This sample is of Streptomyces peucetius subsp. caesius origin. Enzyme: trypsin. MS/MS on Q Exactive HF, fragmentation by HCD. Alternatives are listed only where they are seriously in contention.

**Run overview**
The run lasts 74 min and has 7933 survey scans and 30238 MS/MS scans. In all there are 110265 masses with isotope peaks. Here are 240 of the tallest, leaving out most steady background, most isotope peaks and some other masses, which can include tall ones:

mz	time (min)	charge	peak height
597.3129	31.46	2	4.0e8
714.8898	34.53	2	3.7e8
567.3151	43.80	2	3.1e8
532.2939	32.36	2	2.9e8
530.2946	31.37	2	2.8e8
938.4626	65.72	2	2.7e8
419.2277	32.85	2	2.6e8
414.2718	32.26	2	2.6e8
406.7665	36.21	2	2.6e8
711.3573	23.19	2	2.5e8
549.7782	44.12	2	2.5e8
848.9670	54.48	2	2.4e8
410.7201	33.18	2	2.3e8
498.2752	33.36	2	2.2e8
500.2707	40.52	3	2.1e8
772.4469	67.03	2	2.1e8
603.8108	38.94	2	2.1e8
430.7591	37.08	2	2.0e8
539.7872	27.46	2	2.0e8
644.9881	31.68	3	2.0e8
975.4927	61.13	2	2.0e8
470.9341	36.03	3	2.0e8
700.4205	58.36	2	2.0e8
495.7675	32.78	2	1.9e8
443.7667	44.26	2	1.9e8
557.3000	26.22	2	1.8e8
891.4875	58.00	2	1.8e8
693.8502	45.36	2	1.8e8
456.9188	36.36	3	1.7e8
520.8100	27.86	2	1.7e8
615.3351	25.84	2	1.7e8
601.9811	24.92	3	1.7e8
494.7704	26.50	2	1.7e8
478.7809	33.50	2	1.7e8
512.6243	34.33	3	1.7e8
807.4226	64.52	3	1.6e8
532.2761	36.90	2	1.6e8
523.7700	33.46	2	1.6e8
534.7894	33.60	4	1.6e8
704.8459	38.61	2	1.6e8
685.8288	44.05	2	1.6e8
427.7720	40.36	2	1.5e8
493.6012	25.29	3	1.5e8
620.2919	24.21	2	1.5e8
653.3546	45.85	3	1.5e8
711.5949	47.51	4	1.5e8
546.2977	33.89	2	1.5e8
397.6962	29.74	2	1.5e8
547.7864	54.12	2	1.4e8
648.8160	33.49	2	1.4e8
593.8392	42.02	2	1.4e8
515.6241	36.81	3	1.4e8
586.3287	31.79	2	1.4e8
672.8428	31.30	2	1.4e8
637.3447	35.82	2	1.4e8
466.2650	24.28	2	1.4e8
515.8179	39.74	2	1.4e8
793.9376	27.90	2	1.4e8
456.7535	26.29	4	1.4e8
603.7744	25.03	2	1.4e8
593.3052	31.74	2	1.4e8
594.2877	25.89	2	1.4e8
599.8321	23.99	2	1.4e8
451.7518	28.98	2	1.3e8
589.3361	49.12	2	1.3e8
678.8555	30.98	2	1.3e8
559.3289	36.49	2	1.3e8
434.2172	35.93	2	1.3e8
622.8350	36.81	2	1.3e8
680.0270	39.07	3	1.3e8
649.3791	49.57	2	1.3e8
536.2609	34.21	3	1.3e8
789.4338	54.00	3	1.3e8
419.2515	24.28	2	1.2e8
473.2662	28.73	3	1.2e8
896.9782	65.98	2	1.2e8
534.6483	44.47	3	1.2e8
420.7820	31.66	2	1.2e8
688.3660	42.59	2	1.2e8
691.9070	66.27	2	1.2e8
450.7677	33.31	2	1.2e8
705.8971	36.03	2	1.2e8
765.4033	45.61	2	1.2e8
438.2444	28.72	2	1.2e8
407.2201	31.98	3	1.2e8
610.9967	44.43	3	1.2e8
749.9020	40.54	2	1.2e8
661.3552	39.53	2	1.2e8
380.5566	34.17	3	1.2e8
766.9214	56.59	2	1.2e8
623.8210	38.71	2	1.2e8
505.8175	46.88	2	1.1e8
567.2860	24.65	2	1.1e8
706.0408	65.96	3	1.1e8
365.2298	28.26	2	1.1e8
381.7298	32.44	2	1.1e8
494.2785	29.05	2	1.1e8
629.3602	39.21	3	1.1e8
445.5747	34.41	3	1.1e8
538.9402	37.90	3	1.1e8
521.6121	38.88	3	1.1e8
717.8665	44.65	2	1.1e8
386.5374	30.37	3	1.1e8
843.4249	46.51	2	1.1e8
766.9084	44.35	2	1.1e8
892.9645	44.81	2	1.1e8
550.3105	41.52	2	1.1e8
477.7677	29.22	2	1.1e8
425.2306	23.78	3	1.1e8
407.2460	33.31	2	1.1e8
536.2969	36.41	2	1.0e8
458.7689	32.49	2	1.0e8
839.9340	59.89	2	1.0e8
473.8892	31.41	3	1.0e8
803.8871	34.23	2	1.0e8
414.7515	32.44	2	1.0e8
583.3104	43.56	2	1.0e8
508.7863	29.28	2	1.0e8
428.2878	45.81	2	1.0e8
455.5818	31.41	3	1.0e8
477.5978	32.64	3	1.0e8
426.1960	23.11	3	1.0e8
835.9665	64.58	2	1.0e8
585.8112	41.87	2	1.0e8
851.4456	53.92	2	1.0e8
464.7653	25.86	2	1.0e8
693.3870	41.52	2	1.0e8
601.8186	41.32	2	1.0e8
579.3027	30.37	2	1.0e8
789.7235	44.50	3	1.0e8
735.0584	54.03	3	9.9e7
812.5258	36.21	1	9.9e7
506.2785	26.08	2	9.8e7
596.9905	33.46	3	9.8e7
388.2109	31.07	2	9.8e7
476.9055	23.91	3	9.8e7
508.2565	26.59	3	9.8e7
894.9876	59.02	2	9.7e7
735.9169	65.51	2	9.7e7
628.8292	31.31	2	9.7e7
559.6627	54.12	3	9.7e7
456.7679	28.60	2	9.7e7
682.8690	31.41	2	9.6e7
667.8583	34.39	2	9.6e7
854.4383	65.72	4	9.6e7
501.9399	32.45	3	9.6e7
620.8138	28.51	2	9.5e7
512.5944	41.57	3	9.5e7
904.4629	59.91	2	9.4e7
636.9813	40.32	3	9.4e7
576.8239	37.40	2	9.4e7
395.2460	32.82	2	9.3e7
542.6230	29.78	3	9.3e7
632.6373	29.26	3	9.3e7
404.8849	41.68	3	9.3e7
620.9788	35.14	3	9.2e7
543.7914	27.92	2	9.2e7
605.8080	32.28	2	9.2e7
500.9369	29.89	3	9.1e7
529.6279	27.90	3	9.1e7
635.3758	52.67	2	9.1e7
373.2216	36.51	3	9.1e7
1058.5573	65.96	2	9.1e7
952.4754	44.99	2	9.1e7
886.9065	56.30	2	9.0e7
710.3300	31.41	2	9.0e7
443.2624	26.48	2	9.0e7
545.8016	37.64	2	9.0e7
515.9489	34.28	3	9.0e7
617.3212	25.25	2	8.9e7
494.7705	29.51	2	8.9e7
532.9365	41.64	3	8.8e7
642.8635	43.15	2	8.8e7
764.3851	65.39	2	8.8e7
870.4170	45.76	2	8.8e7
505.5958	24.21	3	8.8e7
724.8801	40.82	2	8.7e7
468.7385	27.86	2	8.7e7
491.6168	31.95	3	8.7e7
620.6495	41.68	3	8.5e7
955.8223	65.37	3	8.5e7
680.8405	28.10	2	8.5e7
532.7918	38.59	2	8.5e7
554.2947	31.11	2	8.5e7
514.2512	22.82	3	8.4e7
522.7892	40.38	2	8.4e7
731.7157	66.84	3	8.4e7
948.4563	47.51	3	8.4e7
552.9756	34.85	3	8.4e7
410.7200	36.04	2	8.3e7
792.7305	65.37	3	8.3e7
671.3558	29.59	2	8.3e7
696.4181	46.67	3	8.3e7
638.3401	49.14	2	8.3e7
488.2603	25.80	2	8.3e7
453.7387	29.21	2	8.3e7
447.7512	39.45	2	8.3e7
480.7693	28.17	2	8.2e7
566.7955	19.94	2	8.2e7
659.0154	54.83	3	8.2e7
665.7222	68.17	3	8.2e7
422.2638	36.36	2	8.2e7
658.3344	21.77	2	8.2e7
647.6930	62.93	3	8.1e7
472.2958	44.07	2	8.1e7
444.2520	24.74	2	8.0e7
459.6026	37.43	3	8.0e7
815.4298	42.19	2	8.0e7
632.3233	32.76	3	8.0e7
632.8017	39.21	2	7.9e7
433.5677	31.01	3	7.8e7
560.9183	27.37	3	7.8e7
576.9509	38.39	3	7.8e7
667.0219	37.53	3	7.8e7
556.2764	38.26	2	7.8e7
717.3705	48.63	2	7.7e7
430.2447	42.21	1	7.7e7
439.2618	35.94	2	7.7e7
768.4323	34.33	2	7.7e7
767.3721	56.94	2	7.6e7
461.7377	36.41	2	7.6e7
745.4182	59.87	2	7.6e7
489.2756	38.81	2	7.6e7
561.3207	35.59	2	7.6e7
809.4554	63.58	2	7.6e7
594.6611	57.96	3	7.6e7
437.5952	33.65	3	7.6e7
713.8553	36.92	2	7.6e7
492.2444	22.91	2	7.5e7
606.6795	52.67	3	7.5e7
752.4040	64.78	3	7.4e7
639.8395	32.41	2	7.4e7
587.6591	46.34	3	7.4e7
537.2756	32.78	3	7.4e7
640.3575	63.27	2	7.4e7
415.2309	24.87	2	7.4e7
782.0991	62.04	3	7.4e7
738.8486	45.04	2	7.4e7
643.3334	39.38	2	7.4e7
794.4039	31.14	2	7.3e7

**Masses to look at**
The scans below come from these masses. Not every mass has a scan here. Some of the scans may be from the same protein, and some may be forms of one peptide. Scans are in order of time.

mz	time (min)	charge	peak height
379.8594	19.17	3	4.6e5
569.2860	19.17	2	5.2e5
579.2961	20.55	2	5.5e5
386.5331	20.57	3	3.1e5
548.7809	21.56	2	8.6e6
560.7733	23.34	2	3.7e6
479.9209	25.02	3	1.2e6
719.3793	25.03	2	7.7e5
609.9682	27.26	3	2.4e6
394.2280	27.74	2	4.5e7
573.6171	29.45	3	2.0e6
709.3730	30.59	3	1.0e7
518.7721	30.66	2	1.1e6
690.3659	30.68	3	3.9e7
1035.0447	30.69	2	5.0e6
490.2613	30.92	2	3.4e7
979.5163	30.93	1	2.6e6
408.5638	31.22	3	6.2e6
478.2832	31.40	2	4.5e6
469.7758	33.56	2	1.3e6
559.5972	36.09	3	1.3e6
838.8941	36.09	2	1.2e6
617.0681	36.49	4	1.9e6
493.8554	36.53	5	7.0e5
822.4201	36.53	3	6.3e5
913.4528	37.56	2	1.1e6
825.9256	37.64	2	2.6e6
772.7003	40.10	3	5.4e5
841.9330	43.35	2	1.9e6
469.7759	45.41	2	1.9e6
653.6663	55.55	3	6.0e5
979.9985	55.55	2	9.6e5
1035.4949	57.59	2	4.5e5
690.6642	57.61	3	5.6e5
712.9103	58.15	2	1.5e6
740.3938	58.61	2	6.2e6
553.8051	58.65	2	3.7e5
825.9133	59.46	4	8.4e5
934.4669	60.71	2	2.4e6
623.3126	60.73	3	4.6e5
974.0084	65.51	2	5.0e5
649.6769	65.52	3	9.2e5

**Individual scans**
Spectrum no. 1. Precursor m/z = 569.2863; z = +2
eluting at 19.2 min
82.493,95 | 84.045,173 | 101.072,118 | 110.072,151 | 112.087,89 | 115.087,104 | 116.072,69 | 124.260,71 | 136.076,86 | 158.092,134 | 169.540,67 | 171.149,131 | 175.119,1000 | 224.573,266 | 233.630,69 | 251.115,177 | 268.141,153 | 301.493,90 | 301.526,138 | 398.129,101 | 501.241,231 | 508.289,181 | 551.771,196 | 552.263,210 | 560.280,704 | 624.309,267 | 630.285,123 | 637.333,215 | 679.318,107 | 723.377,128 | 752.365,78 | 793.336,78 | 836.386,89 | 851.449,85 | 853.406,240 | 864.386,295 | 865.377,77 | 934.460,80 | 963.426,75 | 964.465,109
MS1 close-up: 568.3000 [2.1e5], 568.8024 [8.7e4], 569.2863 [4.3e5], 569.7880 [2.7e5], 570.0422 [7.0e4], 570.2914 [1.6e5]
Putative peptide: QRTDEYAVR
Estimated confidence: very strong, 99%
Alternatives: none in contention
Fragment matches:
ion	m/z
E-H2O immonium	84.045
a1	101.072
R-NH3 immonium	112.087
Y immonium	136.076
y1-NH3	158.092
y1	175.119
b2-NH3	268.141
b4	501.241
y4	508.289
precursor-H2O(2+)	560.280
b5	630.285
y5	637.333
y6	752.365
y7-NH3	836.386
y7	853.406
b7	864.386

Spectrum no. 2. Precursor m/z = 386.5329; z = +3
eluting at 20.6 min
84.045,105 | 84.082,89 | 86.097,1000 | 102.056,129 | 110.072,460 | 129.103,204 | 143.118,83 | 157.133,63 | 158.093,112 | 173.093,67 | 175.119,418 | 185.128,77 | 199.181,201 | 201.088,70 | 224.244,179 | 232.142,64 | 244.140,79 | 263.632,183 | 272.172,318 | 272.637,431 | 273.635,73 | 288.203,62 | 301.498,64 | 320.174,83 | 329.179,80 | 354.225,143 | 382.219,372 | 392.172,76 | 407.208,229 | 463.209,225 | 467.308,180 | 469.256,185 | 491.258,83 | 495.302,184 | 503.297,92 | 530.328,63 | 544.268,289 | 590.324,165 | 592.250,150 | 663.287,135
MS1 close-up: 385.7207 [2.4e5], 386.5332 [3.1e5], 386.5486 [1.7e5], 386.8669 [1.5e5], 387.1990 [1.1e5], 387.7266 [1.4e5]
Putative peptide: RGPAIAEAC(cam)GR
Estimated confidence: very strong, 99%
Alternatives: none in contention
Fragment matches:
ion	m/z
E-H2O immonium	84.045
L/I immonium	86.097
E immonium	102.056
y1-NH3	158.093
y1	175.119
y2	232.142
a4	354.225
b4	382.219
y3	392.172
y4	463.209
a5	467.308
b5	495.302
y5	592.250
y6	663.287

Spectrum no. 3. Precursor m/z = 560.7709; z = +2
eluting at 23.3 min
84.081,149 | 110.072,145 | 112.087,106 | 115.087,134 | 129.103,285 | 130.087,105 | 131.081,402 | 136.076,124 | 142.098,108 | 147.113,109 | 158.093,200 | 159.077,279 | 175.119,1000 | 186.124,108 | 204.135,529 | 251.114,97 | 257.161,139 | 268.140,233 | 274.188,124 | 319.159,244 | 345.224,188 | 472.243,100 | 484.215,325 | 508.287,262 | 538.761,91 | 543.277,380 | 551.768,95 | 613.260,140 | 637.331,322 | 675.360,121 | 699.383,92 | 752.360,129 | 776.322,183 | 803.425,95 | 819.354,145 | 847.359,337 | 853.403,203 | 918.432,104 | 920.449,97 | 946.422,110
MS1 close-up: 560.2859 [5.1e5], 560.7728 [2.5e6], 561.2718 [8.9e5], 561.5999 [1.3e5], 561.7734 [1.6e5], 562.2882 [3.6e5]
Relative to scan 1, the neutral mass is about 17.03 Da lighter. Shared peaks include scan 1's y1, y4, y5, y6 and y7. Shifted by that mass: that scan's b4 to 484.215, b5 to 613.260, b7 to 847.359.
Putative peptide: (pyro)-QRTDEYAVR
Estimated confidence: strong, 90%
Alternatives: none in contention
Fragment matches:
ion	m/z
R-NH3 immonium	112.087
Y immonium	136.076
y1-NH3	158.093
y1	175.119
b2-NH3	251.114
y2-NH3	257.161
b2	268.140
y2	274.188
y3	345.224
b4	484.215
y4	508.287
precursor-H2O(2+)	551.768
b5	613.260
y5	637.331
y6	752.360
b6	776.322
b7	847.359
y7	853.403
a8	918.432
b8	946.422

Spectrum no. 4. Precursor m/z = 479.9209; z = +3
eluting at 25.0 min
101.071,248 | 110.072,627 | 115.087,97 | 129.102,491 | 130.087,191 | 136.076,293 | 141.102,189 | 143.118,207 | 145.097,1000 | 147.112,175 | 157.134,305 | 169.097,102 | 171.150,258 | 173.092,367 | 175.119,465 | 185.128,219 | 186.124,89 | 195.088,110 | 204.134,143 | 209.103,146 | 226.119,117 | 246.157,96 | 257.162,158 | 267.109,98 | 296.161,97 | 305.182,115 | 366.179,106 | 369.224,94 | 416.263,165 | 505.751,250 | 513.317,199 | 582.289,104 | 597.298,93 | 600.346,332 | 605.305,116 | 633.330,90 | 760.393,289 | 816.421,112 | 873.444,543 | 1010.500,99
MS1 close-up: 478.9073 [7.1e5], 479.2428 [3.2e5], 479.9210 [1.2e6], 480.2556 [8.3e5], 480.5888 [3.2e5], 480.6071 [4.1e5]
Putative peptide: TALAAHGTDSPGLAR
Estimated confidence: very strong, 99%
Alternatives: none in contention
Fragment matches:
ion	m/z
H immonium	110.072
a2	145.097
internal-AL-CO	157.134
b2	173.092
y1	175.119
internal-AL	185.128
internal-HG	195.088
internal-AH	209.103
y2	246.157
y5(2+)	257.162
y4	416.263
y10(2+)	505.751
y5	513.317
y6	600.346
y13(2+)	633.330
y8	816.421
y9	873.444
y10	1010.500

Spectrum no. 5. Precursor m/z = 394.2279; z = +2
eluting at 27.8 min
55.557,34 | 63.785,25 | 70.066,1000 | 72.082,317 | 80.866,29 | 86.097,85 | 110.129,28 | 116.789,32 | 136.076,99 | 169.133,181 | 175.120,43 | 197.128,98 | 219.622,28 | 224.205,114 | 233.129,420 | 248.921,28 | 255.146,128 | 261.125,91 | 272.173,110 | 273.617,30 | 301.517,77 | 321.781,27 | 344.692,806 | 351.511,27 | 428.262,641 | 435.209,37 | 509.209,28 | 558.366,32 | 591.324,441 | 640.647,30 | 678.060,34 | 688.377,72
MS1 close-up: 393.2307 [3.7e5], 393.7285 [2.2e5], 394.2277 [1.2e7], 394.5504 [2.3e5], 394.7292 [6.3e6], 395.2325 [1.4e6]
Putative peptide: not identified

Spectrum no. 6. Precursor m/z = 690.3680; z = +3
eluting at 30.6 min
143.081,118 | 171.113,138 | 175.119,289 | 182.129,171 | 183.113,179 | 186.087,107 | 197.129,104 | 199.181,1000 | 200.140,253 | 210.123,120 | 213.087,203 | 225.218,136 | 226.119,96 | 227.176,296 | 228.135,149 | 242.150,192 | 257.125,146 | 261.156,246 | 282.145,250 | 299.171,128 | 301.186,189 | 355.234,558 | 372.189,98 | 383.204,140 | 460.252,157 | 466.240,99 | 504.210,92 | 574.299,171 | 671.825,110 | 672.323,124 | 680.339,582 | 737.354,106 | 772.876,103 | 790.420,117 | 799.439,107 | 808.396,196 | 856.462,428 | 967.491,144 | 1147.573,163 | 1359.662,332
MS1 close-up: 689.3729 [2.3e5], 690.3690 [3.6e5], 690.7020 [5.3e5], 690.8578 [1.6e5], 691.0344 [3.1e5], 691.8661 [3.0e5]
Putative peptide: LIQVAANPDYQGPNKAQNK
Estimated confidence: very strong, 99%
Alternatives: none in contention
Fragment matches:
ion	m/z
internal-AA	143.081
internal-VA	171.113
internal-AN	186.087
a2	199.181
internal-KA	200.140
internal-PD	213.087
b2	227.176
internal-QV	228.135
internal-IQ	242.150
internal-AAN	257.125
y2	261.156
internal-QVA	299.171
b3	355.234
y3-NH3	372.189
y4	460.252
internal-PDYQ	504.210
y10(2+)	574.299
y12-NH3(2+)	671.825
y12-NH3(2+) 13C	672.323
y12(2+)	680.339
y13(2+)	737.354
y14(2+)	772.876
y7	799.439
y15(2+)	808.396
y8	856.462
y9-NH3	967.491
y10	1147.573
y12	1359.662

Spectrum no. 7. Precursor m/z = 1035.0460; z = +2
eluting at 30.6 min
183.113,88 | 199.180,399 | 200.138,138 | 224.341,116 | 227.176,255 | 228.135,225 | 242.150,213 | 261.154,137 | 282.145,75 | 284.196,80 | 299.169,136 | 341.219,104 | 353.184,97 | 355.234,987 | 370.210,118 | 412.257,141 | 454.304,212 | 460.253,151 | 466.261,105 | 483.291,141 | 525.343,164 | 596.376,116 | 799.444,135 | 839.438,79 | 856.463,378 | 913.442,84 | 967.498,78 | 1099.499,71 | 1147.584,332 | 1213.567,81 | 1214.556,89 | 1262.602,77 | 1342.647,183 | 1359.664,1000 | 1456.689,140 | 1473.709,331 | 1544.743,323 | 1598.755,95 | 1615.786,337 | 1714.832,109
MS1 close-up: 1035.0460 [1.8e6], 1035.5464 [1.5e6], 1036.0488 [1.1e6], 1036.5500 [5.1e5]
Same neutral mass as scan 6, in a different charge state and at about the same time. The peaks in common include that scan's b2, b3, y2, y4, y7, y8, y10 and y12.
Putative peptide: LIQVAANPDYQGPNKAQNK
Estimated confidence: very strong, 99%
Alternatives: none in contention
Fragment matches:
ion	m/z
a2	199.180
internal-KA	200.138
b2	227.176
internal-QV	228.135
internal-IQ	242.150
y2	261.154
internal-QVA	299.169
internal-IQV	341.219
b3	355.234
internal-QVAA	370.210
internal-IQVA	412.257
b4	454.304
y4	460.253
b5	525.343
b6	596.376
y7	799.444
y8-NH3	839.438
y8	856.463
y17-NH3(2+)	913.442
y9-NH3	967.498
y10	1147.584
y11	1262.602
y12-NH3	1342.647
y12	1359.664
y13-NH3	1456.689
y13	1473.709
y14	1544.743
y15-NH3	1598.755
y15	1615.786
y16	1714.832

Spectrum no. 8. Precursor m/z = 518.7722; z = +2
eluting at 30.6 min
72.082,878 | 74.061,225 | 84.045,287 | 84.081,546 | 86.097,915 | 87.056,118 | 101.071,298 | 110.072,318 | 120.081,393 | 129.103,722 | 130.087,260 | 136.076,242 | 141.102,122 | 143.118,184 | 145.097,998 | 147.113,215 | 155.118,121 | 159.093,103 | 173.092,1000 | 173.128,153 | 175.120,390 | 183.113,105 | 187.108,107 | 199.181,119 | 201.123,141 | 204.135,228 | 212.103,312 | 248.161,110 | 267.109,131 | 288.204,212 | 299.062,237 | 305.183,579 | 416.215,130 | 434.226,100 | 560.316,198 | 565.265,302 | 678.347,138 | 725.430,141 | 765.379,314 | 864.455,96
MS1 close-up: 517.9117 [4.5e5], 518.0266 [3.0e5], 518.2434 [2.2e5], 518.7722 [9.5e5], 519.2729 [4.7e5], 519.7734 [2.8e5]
Putative peptide: TAVSIME(cam)TK
Estimated confidence: moderate, 65%
Alternatives: TAVSIMETK(cam) (very weak, 5%)
These differ only in where the modification sits.
Fragment matches for the first candidate:
ion	m/z
V immonium	72.082
a1	74.061
K-NH3 immonium	84.081
L/I immonium	86.097
y1-H2O	129.103
y1-NH3	130.087
a2	145.097
y1	147.113
b2	173.092
internal-SI-CO	173.128
internal-SI-H2O	183.113
internal-VS	187.108
internal-SI	201.123
y2	248.161
y3-H2O	416.215
y3	434.226
y4	565.265
y5	678.347
y6	765.379
y7	864.455

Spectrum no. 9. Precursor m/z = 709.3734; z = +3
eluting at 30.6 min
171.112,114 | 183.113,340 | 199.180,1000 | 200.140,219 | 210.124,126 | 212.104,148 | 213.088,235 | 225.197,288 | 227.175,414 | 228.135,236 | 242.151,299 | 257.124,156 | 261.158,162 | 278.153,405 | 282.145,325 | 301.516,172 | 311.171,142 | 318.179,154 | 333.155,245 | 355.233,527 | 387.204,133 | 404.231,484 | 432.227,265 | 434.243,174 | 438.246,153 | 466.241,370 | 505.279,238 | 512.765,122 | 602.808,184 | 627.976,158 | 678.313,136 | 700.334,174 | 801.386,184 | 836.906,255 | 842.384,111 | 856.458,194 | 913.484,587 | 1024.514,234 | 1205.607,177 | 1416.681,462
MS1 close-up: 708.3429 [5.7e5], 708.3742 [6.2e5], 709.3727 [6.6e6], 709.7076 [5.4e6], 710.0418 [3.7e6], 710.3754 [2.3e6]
Relative to scan 6, the neutral mass is about 57.02 Da heavier. Recurring here: scan 6's b2, b3 and y2. Moved by the same mass, divided by the ion's charge: that scan's y7 to 856.458, y8 to 913.484, y10(2+) to 602.808, y12 to 1416.681, y14(2+) to 801.386.
Putative peptide: LIQVAANPDYQGPNK(cam)AQNK
Estimated confidence: weak, 60%
Alternatives: LIQVAANPDYQGPNKAQNK(cam) (very weak, 5%)
These differ only in where the modification sits.
Fragment matches for the first candidate:
ion	m/z
internal-VA	171.112
a2	199.180
internal-QV-CO	200.140
internal-NP	212.104
internal-PD	213.088
b2	227.175
internal-QV	228.135
internal-IQ	242.151
internal-AAN	257.124
y2	261.158
b3	355.233
y9-NH3(2+)	512.765
y10(2+)	602.808
y12-NH3(2+)	700.334
y14(2+)	801.386
y15(2+)	836.906
y7	856.458
y8	913.484
y9-NH3	1024.514
y12	1416.681

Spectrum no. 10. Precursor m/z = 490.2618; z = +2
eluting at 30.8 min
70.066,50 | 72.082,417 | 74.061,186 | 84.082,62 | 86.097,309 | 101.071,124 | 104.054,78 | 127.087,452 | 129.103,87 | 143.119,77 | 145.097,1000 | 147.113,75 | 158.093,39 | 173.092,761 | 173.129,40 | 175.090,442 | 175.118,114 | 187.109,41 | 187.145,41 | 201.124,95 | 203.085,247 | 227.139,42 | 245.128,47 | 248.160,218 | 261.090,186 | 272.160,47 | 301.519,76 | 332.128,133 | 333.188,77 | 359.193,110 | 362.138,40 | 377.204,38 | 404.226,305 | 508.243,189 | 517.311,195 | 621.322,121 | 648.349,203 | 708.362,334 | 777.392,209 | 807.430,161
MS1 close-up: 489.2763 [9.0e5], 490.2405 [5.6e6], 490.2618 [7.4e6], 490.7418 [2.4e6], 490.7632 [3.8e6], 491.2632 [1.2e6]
Putative peptide: TAVSIMETK
Estimated confidence: very strong, 99%
Alternatives: none in contention
Fragment matches:
ion	m/z
V immonium	72.082
a1	74.061
K-NH3 immonium	84.082
L/I immonium	86.097
M immonium	104.054
y1-H2O	129.103
a2	145.097
y1	147.113
b2	173.092
internal-SI-CO	173.129
internal-VS	187.109
internal-SI	201.124
y2	248.160
internal-ME	261.090
b3	272.160
b4	359.193
internal-MET	362.138
y3	377.204
y4	508.243
y5	621.322
y6	708.362
y7	807.430

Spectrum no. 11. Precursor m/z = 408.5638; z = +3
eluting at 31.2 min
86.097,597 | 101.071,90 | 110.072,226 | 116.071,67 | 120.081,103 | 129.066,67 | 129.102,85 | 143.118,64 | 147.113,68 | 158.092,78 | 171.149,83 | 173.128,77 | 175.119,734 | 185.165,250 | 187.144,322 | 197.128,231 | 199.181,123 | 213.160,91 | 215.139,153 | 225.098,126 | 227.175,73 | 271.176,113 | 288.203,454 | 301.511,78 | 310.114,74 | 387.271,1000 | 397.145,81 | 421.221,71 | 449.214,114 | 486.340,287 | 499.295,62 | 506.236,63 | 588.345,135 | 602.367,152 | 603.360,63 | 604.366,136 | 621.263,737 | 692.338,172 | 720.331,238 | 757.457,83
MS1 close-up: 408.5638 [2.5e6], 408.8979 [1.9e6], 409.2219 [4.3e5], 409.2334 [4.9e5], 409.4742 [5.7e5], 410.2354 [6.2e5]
Putative peptide: EISHGDVVVIR
Estimated confidence: very strong, 99%
Alternatives: none in contention
Fragment matches:
ion	m/z
L/I immonium	86.097
H immonium	110.072
y1-NH3	158.092
y1	175.119
internal-VI-CO	185.165
internal-VI	213.160
a2	215.139
internal-SH	225.098
y2-NH3	271.176
y2	288.203
internal-HGD	310.114
y3	387.271
internal-SHGD	397.145
b4-H2O	449.214
y4	486.340
b5-H2O	506.236
b6-H2O	621.263
b7-H2O	720.331
y7	757.457

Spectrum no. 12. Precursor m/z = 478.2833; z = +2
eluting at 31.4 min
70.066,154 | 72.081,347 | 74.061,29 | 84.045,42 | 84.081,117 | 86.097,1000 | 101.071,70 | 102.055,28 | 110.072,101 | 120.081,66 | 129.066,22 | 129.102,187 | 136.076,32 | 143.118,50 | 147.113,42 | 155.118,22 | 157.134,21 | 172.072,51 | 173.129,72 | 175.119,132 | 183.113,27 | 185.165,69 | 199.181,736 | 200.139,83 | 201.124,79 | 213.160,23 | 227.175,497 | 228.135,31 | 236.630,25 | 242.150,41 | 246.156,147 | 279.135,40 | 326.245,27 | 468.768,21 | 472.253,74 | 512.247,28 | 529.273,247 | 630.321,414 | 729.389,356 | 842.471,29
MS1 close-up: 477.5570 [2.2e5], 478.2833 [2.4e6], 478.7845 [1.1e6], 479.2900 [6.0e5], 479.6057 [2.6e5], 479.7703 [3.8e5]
Putative peptide: LLVTGPEAR
Estimated confidence: very strong, 99%
Alternatives: none in contention
Fragment matches:
ion	m/z
P immonium	70.066
V immonium	72.081
T immonium	74.061
E-H2O immonium	84.045
L/I immonium	86.097
E immonium	102.055
internal-VT-CO	173.129
y1	175.119
internal-VT-H2O	183.113
internal-LV-CO	185.165
a2	199.181
internal-VT	201.124
internal-LV	213.160
b2	227.175
y4(2+)	236.630
y2	246.156
b3	326.245
y4	472.253
y5-NH3	512.247
y5	529.273
y6	630.321
y7	729.389
y8	842.471

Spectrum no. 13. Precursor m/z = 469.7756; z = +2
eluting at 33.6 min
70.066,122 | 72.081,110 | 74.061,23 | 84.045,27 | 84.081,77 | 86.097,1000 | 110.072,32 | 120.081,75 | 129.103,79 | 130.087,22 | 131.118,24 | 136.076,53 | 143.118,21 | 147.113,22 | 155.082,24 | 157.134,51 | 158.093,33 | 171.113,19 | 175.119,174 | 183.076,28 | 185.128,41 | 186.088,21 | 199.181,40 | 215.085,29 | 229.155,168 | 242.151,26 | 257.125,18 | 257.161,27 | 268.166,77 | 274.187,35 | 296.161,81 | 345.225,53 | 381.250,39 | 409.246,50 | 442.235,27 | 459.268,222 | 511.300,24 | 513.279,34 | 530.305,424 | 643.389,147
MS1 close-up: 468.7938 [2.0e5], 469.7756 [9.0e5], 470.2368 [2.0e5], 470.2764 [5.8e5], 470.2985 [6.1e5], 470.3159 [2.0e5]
Putative peptide: unidentified

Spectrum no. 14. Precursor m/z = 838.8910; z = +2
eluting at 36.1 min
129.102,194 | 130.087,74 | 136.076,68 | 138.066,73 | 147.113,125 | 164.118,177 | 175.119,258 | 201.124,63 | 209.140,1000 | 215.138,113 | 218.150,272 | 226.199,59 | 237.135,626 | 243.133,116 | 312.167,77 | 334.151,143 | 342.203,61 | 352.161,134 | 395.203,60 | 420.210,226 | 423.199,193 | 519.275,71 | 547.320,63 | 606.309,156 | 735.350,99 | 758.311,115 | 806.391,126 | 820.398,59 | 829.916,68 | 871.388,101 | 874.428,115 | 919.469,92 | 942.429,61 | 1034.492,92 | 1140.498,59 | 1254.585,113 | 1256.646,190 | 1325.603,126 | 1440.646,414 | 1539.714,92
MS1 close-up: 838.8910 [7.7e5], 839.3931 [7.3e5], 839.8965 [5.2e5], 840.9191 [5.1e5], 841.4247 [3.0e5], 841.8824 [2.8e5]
Putative peptide: HVDAGYDIAESVSDAK
Estimated confidence: very strong, 99%
Alternatives: none in contention
Fragment matches:
ion	m/z
y1-H2O	129.102
y1-NH3	130.087
Y immonium	136.076
y1	147.113
y2-NH3	201.124
a2	209.140
y2	218.150
b2	237.135
b3-H2O	334.151
b3	352.161
a4	395.203
y4	420.210
b4	423.199
y5	519.275
y6	606.309
y7	735.350
b7	758.311
y8	806.391
b8	871.388
y9	919.469
b9	942.429
y10	1034.492
b11-H2O	1140.498
y12	1254.585
y14	1440.646
y15	1539.714

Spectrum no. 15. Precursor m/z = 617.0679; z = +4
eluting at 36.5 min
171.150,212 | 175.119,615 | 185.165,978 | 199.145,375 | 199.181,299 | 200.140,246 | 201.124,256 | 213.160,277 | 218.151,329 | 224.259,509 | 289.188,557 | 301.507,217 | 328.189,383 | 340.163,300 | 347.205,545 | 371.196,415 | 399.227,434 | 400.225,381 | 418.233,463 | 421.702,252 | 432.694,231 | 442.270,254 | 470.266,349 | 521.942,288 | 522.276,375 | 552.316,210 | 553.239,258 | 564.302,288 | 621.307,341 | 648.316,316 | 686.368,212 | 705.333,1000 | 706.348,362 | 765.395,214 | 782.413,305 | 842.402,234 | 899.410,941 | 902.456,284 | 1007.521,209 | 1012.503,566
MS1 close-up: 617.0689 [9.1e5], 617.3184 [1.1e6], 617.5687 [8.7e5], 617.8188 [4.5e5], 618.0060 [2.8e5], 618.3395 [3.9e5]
Putative peptide: LVGEHSAAHPGGQVLLGHGWDATR
Estimated confidence: very strong, 99%
Alternatives: none in contention
Fragment matches:
ion	m/z
y1	175.119
a2	185.165
b2	213.160
internal-PGGQ	340.163
y3	347.205
b4	399.227
y7(2+)	421.702
y15(3+)	521.942
y15(3+) 13C	522.276
internal-PGGQVL	552.316
b13(2+)	621.307
y5	648.316
y6	705.333
b8	765.395
y15(2+)	782.413
y7	842.402
y8	899.410
b9	902.456
y9	1012.503

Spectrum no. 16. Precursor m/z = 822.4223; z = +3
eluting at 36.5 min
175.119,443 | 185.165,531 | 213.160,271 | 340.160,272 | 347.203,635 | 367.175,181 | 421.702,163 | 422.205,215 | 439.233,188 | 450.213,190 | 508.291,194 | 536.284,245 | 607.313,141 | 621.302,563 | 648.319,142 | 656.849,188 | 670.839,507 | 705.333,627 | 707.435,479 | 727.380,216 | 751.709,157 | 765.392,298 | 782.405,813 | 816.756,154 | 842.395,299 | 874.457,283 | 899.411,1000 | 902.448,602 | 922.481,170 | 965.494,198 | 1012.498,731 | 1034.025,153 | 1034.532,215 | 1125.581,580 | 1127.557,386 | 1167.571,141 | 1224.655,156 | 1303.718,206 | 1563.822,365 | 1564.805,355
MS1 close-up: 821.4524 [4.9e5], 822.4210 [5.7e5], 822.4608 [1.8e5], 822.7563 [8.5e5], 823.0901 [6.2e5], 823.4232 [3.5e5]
The same neutral mass as scan 15, in a different charge state and at about the same time. Shared peaks include scan 15's y3, y5, y6, y7, y7(2+), y8, y9 and y15(2+).
Putative peptide: LVGEHSAAHPGGQVLLGHGWDATR
Estimated confidence: very strong, 99%
Alternatives: none in contention
Fragment matches:
ion	m/z
y1	175.119
a2	185.165
b2	213.160
internal-PGGQ	340.160
y3	347.203
internal-HSAA	367.175
y7(2+)	421.702
internal-PGGQV	439.233
y8(2+)	450.213
a5	508.291
b5	536.284
b13(2+)	621.302
y5	648.319
b14(2+)	670.839
y6	705.333
b15(2+)	727.380
b8	765.392
y15(2+)	782.405
precursor-NH3(3+)	816.756
y7	842.395
a9	874.457
y8	899.411
b9	902.448
y19(2+)	965.494
y9	1012.498
y20(2+)	1034.025
y20(2+) 13C	1034.532
y10	1125.581
y23-H2O(2+)	1167.571
y11	1224.655
y15	1563.822

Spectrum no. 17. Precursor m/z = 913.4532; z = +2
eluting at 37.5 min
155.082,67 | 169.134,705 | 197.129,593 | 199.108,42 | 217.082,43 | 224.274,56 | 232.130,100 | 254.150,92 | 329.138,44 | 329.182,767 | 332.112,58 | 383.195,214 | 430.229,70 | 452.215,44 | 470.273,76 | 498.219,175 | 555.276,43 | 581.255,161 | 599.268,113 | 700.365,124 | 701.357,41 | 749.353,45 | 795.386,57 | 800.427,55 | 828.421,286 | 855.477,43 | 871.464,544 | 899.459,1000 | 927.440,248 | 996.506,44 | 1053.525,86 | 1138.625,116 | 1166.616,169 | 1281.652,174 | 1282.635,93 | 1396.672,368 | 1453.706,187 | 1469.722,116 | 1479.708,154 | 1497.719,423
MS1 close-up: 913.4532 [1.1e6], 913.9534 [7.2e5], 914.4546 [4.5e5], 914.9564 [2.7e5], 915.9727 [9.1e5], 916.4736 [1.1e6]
Putative peptide: RLAETEQAPGLDDTPVGG
Estimated confidence: very strong, 99%
Alternatives: none in contention
Fragment matches:
ion	m/z
internal-PG	155.082
internal-PV-CO	169.134
internal-PV	197.129
internal-TP	199.108
internal-DT	217.082
y3	232.130
internal-PVG	254.150
y4	329.182
internal-DDT	332.112
internal-PGLD	383.195
y5	430.229
b4	470.273
internal-PGLDD	498.219
internal-PGLDDT	599.268
b6	700.365
a7	800.427
b7	828.421
a8	871.464
b8	899.459
y10	927.440
b9	996.506
b10	1053.525
a11	1138.625
b11	1166.616
b12	1281.652
b13	1396.672
a14	1469.722
b14-H2O	1479.708
b14	1497.719

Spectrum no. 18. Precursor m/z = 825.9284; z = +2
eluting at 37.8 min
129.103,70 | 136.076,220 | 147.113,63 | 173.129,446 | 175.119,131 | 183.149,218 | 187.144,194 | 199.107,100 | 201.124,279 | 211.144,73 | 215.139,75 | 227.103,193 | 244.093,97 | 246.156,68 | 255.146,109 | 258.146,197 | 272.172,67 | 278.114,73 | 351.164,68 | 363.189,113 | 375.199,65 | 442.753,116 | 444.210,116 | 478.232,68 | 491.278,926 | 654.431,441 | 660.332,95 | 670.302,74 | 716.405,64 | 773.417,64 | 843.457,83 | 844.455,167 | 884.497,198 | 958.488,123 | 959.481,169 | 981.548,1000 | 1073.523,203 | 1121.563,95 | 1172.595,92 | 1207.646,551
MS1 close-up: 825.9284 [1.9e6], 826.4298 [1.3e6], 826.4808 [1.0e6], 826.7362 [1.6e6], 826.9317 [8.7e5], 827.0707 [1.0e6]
Putative peptide: SLGADPEPPAGSALAAAR
Estimated confidence: strong, 90%
Alternatives: none in contention
Fragment matches:
ion	m/z
a2	173.129
y1	175.119
internal-PE-CO	199.107
b2	201.124
internal-PE	227.103
internal-GAD	244.093
y2	246.156
b3	258.146
y10(2+)	442.753
b5	444.210
y11(2+)	491.278
b7	670.302
y8	716.405
y10	884.497
y11	981.548
y13	1207.646
Looks chimeric with: VTGGYVNNALAVDEAR [z=2] - y3 375.199, b5 478.232, y6 660.332, y7 773.417, y8 844.455

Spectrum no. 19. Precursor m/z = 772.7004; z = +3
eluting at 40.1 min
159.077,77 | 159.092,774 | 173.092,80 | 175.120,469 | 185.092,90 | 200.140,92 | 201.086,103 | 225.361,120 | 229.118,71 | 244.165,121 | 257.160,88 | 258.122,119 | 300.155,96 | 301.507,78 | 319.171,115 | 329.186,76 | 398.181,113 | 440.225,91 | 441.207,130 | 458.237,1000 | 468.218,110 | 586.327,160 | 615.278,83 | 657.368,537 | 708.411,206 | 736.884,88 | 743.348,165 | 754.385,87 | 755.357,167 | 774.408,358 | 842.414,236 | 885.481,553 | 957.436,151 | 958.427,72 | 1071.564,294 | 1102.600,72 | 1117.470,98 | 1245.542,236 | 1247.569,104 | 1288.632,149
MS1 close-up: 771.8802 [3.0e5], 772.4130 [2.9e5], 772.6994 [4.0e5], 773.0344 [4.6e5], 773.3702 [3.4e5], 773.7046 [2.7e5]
Putative peptide: TTAGHFQVDC(cam)QWIDAKPGER
Estimated confidence: very strong, 99%
Alternatives: none in contention
Fragment matches:
ion	m/z
W immonium	159.092
internal-TA	173.092
y1	175.120
b2-H2O	185.092
internal-AK	200.140
internal-ID	229.118
internal-IDA	300.155
y6(2+)	329.186
y4-H2O	440.225
y4-NH3	441.207
y4	458.237
b5	468.218
y5	586.327
b6	615.278
y6	657.368
b7	743.348
y7-H2O	754.385
y7-NH3	755.357
b8	842.414
y8	885.481
b9	957.436
y9	1071.564
b10	1117.470
b11	1245.542

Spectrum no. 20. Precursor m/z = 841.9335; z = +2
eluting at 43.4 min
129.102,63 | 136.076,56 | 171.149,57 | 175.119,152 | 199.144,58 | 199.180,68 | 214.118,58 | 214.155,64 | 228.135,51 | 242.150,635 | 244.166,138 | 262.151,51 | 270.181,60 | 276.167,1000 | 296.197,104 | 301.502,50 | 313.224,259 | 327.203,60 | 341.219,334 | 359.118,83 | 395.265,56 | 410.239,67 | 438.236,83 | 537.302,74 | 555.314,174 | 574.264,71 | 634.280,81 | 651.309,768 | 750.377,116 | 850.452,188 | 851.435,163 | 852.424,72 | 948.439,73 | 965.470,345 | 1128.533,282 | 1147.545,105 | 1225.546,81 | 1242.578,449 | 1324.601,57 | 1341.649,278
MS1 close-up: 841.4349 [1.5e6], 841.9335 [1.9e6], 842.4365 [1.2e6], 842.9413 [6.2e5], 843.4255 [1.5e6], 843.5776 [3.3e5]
Putative peptide: AGIVVNYNTVPYDTR picked at isotope +1
Estimated confidence: very strong, 99%
Alternatives: none in contention
Fragment matches:
ion	m/z
Y immonium	136.076
internal-VV-CO	171.149
y1	175.119
internal-VV	199.144
internal-VN	214.118
a3	214.155
b3	242.150
internal-GIV	270.181
y2	276.167
a4	313.224
b4	341.219
b6-NH3	537.302
y5-NH3	634.280
y5	651.309
y6	750.377
y8-NH3	948.439
y8	965.470
y9	1128.533
y10-NH3	1225.546
y10	1242.578
y11	1341.649

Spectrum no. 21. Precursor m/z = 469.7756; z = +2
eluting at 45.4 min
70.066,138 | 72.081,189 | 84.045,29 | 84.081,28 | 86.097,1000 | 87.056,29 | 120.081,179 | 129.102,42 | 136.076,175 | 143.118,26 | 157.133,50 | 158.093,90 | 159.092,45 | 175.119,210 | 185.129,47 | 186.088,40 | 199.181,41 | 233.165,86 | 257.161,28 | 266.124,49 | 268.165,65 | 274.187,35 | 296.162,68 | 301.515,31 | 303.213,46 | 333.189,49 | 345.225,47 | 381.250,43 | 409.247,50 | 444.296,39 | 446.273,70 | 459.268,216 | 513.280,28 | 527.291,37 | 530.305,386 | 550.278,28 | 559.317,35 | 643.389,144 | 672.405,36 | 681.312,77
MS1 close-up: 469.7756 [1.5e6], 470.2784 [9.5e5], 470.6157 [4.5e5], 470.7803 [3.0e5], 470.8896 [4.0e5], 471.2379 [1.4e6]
Putative peptide: (pyro)-QALAAGVVAR
Estimated confidence: weak, 40%
Alternatives: HLIETAVR (very weak, 25%)
More than one peptide fits the precursor and some of the fragments.
Fragment matches for the first candidate:
ion	m/z
V immonium	72.081
a1	84.045
L/I immonium	86.097
internal-AL-CO	157.133
y1-NH3	158.093
y1	175.119
internal-AL	185.129
a3	268.165
b3	296.162
y3	345.225
y4	444.296
y7	643.389

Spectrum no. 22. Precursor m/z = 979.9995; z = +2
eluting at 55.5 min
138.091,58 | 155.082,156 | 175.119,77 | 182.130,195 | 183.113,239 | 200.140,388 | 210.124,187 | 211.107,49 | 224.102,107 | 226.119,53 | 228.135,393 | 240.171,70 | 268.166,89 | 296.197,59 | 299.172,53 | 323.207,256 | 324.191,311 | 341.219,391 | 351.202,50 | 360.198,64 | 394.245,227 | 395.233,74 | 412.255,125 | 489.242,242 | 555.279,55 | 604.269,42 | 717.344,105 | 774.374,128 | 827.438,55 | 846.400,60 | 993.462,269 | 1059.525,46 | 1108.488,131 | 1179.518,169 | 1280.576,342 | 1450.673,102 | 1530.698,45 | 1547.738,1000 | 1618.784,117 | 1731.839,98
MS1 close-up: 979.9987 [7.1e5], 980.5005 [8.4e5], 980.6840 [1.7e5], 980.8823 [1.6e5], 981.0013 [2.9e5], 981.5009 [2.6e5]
Putative peptide: QVLAPGITADFELDENAR
Estimated confidence: very strong, 99%
Alternatives: none in contention
Fragment matches:
ion	m/z
internal-PG	155.082
y1	175.119
a2	200.140
b2-H2O	210.124
b2-NH3	211.107
internal-APG	226.119
b2	228.135
internal-PGI	268.166
b3-H2O	323.207
b3-NH3	324.191
b3	341.219
y3	360.198
b4-H2O	394.245
b4-NH3	395.233
b4	412.255
y4	489.242
internal-PGITAD	555.279
y5	604.269
y6	717.344
y14(2+)	774.374
y7	846.400
y8	993.462
y9	1108.488
y10	1179.518
y11	1280.576
y13	1450.673
y14-NH3	1530.698
y14	1547.738
y15	1618.784
y16	1731.839

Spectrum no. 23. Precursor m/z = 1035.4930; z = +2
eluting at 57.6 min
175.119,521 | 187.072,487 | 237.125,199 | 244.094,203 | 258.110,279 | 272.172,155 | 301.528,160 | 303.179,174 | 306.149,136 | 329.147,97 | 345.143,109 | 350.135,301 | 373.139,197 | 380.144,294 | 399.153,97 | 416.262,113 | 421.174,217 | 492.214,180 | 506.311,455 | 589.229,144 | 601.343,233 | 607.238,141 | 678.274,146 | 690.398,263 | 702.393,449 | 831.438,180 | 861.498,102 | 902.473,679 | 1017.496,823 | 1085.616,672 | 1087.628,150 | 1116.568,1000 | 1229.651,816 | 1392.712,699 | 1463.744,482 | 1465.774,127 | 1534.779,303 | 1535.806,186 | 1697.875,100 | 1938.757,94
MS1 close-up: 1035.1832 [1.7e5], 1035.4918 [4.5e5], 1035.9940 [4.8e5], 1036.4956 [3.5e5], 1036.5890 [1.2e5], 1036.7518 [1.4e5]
Putative peptide: DAGEYAAYLVDAETGQLQR
Estimated confidence: very strong, 99%
Alternatives: none in contention
Fragment matches:
ion	m/z
y1	175.119
b2	187.072
b3	244.094
internal-AGE	258.110
y2	303.179
a4	345.143
internal-GEY	350.135
b4	373.139
y3	416.262
internal-AGEY	421.174
b6-H2O	589.229
y5	601.343
b6	607.238
b7	678.274
y6	702.393
y7	831.438
y8	902.473
y9	1017.496
y10	1116.568
y11	1229.651
y12	1392.712
y13	1463.744
y14	1534.779
y15	1697.875

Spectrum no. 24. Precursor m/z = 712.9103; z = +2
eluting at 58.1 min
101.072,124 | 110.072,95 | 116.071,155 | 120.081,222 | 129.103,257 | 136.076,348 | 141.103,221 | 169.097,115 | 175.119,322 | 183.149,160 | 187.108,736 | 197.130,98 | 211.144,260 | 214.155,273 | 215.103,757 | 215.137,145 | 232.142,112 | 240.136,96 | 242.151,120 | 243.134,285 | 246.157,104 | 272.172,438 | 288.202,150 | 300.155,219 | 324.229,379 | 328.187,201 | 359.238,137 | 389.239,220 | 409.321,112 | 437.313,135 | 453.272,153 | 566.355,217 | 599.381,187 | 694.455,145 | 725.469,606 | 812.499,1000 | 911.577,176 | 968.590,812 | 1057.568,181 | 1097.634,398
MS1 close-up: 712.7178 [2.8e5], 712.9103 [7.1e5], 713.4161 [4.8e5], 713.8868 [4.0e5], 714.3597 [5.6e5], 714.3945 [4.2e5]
Putative peptide: DVLEGVSPVAVLAR
Estimated confidence: very strong, 99%
Alternatives: none in contention
Fragment matches:
ion	m/z
y1	175.119
a2	187.108
internal-PV	197.130
b2	215.103
internal-LE	243.134
y2	246.157
internal-LEG	300.155
b3	328.187
y3	359.238
y7	725.469
y8	812.499
y9	911.577
y10	968.590
y11	1097.634

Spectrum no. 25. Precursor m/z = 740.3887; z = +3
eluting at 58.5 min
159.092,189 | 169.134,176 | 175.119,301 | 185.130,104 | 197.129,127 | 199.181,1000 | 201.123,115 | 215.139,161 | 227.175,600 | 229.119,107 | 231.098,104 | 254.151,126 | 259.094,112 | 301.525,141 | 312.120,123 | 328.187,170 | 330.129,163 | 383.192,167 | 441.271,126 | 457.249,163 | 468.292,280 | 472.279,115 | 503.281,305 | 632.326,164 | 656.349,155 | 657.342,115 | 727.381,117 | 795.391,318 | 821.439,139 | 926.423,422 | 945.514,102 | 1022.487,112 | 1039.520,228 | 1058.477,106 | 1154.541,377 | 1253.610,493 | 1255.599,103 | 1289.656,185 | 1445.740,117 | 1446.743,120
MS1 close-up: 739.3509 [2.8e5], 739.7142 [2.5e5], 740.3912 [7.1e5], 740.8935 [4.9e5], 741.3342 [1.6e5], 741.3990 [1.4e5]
Putative peptide: EEAVFPVGVSAADKYWPPVR picked at isotope +2
Estimated confidence: strong, 90%
Alternatives: none in contention
Fragment matches:
ion	m/z
W immonium	159.092
y1	175.119
a2	231.098
internal-PVG	254.151
b2	259.094
b3-H2O	312.120
b3	330.129
y4	468.292
y15(2+)	821.439
y7	945.514
y11	1289.656
y13	1445.740
y13 13C	1446.743

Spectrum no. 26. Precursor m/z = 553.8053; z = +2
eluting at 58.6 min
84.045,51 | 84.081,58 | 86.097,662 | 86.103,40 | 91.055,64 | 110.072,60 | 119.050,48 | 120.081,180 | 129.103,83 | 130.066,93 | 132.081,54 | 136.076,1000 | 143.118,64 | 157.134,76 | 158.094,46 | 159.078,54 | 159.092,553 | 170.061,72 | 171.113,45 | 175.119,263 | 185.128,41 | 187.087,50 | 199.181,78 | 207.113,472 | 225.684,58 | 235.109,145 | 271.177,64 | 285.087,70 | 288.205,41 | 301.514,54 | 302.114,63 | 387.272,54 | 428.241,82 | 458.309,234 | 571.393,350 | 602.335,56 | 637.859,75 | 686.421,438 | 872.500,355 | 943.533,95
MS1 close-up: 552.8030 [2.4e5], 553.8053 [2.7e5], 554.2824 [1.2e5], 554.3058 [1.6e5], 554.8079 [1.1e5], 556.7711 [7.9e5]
Putative peptide: YAWDLAVLR
Estimated confidence: very strong, 99%
Alternatives: none in contention
Fragment matches:
ion	m/z
L/I immonium	86.097
Y immonium	136.076
internal-AV-CO	143.118
internal-LA-CO	157.134
y1-NH3	158.094
W immonium	159.092
internal-AV	171.113
y1	175.119
internal-LA	185.128
a2	207.113
b2	235.109
y2-NH3	271.177
y2	288.205
internal-WD	302.114
y3	387.272
y7-NH3(2+)	428.241
y4	458.309
y5	571.393
y6	686.421
y7	872.500
y8	943.533

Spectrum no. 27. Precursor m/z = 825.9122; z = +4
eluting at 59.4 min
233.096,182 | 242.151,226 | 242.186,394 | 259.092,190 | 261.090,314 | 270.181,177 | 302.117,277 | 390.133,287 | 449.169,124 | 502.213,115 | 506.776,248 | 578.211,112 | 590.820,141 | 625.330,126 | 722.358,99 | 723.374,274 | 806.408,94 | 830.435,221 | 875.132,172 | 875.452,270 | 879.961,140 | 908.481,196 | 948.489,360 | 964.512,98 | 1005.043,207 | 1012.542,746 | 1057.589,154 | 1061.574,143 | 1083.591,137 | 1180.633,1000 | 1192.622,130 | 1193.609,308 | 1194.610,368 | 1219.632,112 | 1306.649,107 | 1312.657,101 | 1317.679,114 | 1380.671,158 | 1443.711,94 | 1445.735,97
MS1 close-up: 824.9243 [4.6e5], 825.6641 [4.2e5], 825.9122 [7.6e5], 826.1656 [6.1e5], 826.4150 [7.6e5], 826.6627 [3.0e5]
Putative peptide: STMEEVGESDLILHVVDGAHPAPEEQLAAVR picked at isotope +1
Estimated confidence: strong, 90%
Alternatives: none in contention
Fragment matches:
ion	m/z
internal-TM	233.096
internal-QL	242.151
internal-EE	259.092
internal-ME	261.090
b3-H2O	302.117
internal-MEE	390.133
b4	449.169
y9(2+)	506.776
b5	578.211
y11(2+)	590.820
y14(2+)	723.374
y16(2+)	830.435
y25(3+)	875.132
y17(2+)	879.961
y18(2+)	948.489
y19(2+)	1005.043
y9	1012.542
y20(2+)	1061.574
y10	1083.591
y11	1180.633
y12	1317.679
y14	1445.735

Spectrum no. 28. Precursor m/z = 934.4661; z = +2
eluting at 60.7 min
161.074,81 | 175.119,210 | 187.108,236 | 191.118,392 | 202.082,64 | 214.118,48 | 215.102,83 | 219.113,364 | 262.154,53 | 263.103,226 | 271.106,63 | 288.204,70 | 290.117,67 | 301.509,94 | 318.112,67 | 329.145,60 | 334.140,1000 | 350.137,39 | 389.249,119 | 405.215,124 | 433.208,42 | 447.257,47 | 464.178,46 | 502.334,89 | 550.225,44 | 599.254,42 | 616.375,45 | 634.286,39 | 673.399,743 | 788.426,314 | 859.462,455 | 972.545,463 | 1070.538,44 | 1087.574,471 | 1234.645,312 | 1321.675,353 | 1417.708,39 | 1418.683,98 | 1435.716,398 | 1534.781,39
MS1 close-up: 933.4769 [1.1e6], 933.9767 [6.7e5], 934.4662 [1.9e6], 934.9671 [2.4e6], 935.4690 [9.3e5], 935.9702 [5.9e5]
Putative peptide: AFDVNSFDLADGNLTIR
Estimated confidence: very strong, 99%
Alternatives: none in contention
Fragment matches:
ion	m/z
y1	175.119
internal-DV-CO	187.108
a2	191.118
internal-NS	202.082
internal-VN	214.118
internal-DV	215.102
b2	219.113
internal-FD	263.103
y2	288.204
internal-DVN	329.145
b3	334.140
internal-SFD	350.137
y3	389.249
a4	405.215
b4	433.208
internal-NSFD	464.178
y4	502.334
y5	616.375
b6	634.286
y6	673.399
y7	788.426
y8	859.462
y9	972.545
y10-NH3	1070.538
y10	1087.574
y11	1234.645
y12	1321.675
y13-H2O	1417.708
y13-NH3	1418.683
y13	1435.716
y14	1534.781

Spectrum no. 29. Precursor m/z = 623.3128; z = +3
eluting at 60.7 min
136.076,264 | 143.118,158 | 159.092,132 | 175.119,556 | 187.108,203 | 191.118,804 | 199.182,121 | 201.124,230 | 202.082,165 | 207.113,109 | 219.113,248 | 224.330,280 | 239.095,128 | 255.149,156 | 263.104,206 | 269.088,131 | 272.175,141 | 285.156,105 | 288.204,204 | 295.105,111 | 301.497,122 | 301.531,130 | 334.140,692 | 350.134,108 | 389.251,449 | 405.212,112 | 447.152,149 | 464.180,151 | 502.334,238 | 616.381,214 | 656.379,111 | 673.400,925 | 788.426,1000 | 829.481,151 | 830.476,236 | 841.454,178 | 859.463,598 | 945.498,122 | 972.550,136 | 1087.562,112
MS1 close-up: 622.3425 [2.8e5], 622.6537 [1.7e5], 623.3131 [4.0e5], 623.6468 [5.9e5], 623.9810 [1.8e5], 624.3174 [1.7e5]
Same neutral mass as scan 28, at another charge and at about the same time. Shared peaks include scan 28's y2, y3, y4, y5, y6, y7, y8 and y9.
Putative peptide: AFDVNSFDLADGNLTIR
Estimated confidence: very strong, 99%
Alternatives: none in contention
Fragment matches:
ion	m/z
y1	175.119
a2	191.118
internal-NS	202.082
b2	219.113
internal-FD	263.104
internal-GNL	285.156
y2	288.204
b3	334.140
internal-SFD	350.134
y3	389.251
internal-NSFD	464.180
y4	502.334
y5	616.381
y6-NH3	656.379
y6	673.400
y7	788.426
y8-H2O	841.454
y8	859.463
y9	972.550

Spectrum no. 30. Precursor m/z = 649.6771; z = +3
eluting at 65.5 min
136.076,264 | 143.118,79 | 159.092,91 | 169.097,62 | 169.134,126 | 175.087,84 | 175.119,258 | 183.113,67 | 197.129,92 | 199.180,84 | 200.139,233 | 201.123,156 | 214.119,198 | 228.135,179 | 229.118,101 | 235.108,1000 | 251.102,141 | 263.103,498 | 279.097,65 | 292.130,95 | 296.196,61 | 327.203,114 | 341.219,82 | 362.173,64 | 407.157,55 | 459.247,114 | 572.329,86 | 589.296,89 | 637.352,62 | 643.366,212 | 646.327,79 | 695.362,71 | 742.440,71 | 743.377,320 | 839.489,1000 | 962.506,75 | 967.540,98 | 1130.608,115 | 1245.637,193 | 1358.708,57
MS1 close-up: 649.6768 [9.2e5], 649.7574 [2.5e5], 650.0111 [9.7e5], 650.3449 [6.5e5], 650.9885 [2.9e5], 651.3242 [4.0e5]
Putative peptide: DFVNLIDYQPVALFHR
Estimated confidence: very strong, 99%
Alternatives: none in contention
Fragment matches:
ion	m/z
Y immonium	136.076
internal-PV-CO	169.134
y1	175.119
internal-PV	197.129
internal-NL-CO	200.139
internal-ID-CO	201.123
internal-VN	214.119
internal-NL	228.135
internal-ID	229.118
a2	235.108
internal-DY-CO	251.102
b2	263.103
internal-DY	279.097
internal-YQ	292.130
internal-VNL	327.203
internal-NLI	341.219
b3	362.173
internal-DYQ	407.157
y3	459.247
y4	572.329
b5	589.296
y5	643.366
y6	742.440
y7	839.489
y8	967.540
y9	1130.608
y10	1245.637

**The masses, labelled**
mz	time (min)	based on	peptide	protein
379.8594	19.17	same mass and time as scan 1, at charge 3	QRTDEYAVR	-
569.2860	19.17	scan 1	QRTDEYAVR	-
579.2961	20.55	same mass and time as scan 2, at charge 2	RGPAIAEAC(cam)GR	-
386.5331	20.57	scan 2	RGPAIAEAC(cam)GR	-
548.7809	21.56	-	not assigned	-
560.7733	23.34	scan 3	(pyro)-QRTDEYAVR	-
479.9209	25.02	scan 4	TALAAHGTDSPGLAR	-
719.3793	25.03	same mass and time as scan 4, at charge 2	TALAAHGTDSPGLAR	-
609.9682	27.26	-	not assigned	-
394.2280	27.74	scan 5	not assigned	-
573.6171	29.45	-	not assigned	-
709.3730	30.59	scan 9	LIQVAANPDYQGPNK(cam)AQNK (uncertain)	-
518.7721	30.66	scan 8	TAVSIME(cam)TK (uncertain)	-
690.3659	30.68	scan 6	LIQVAANPDYQGPNKAQNK	-
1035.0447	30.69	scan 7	LIQVAANPDYQGPNKAQNK	-
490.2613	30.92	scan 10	TAVSIMETK	-
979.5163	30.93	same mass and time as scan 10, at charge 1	TAVSIMETK	-
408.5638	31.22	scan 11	EISHGDVVVIR	-
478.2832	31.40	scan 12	LLVTGPEAR	-
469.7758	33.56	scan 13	not assigned	-
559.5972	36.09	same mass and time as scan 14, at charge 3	HVDAGYDIAESVSDAK	-
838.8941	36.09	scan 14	HVDAGYDIAESVSDAK	-
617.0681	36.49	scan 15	LVGEHSAAHPGGQVLLGHGWDATR	-
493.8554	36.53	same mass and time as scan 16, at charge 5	LVGEHSAAHPGGQVLLGHGWDATR	-
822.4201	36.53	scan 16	LVGEHSAAHPGGQVLLGHGWDATR	-
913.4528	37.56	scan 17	RLAETEQAPGLDDTPVGG	-
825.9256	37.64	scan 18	SLGADPEPPAGSALAAAR	-
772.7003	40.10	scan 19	TTAGHFQVDC(cam)QWIDAKPGER	-
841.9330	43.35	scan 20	AGIVVNYNTVPYDTR picked at isotope +1	-
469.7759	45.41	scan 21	(pyro)-QALAAGVVAR (only a guess)	-
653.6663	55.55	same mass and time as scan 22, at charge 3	QVLAPGITADFELDENAR	-
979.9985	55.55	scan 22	QVLAPGITADFELDENAR	-
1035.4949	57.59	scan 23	DAGEYAAYLVDAETGQLQR	-
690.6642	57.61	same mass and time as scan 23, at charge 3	DAGEYAAYLVDAETGQLQR	-
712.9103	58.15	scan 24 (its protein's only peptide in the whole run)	DVLEGVSPVAVLAR	cobT (rests on one peptide)
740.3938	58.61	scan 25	EEAVFPVGVSAADKYWPPVR picked at isotope +2	-
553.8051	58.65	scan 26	YAWDLAVLR	-
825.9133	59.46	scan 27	STMEEVGESDLILHVVDGAHPAPEEQLAAVR picked at isotope +1	-
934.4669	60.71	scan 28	AFDVNSFDLADGNLTIR	-
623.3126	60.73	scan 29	AFDVNSFDLADGNLTIR	-
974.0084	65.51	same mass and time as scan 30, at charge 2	DFVNLIDYQPVALFHR	-
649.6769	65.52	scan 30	DFVNLIDYQPVALFHR	-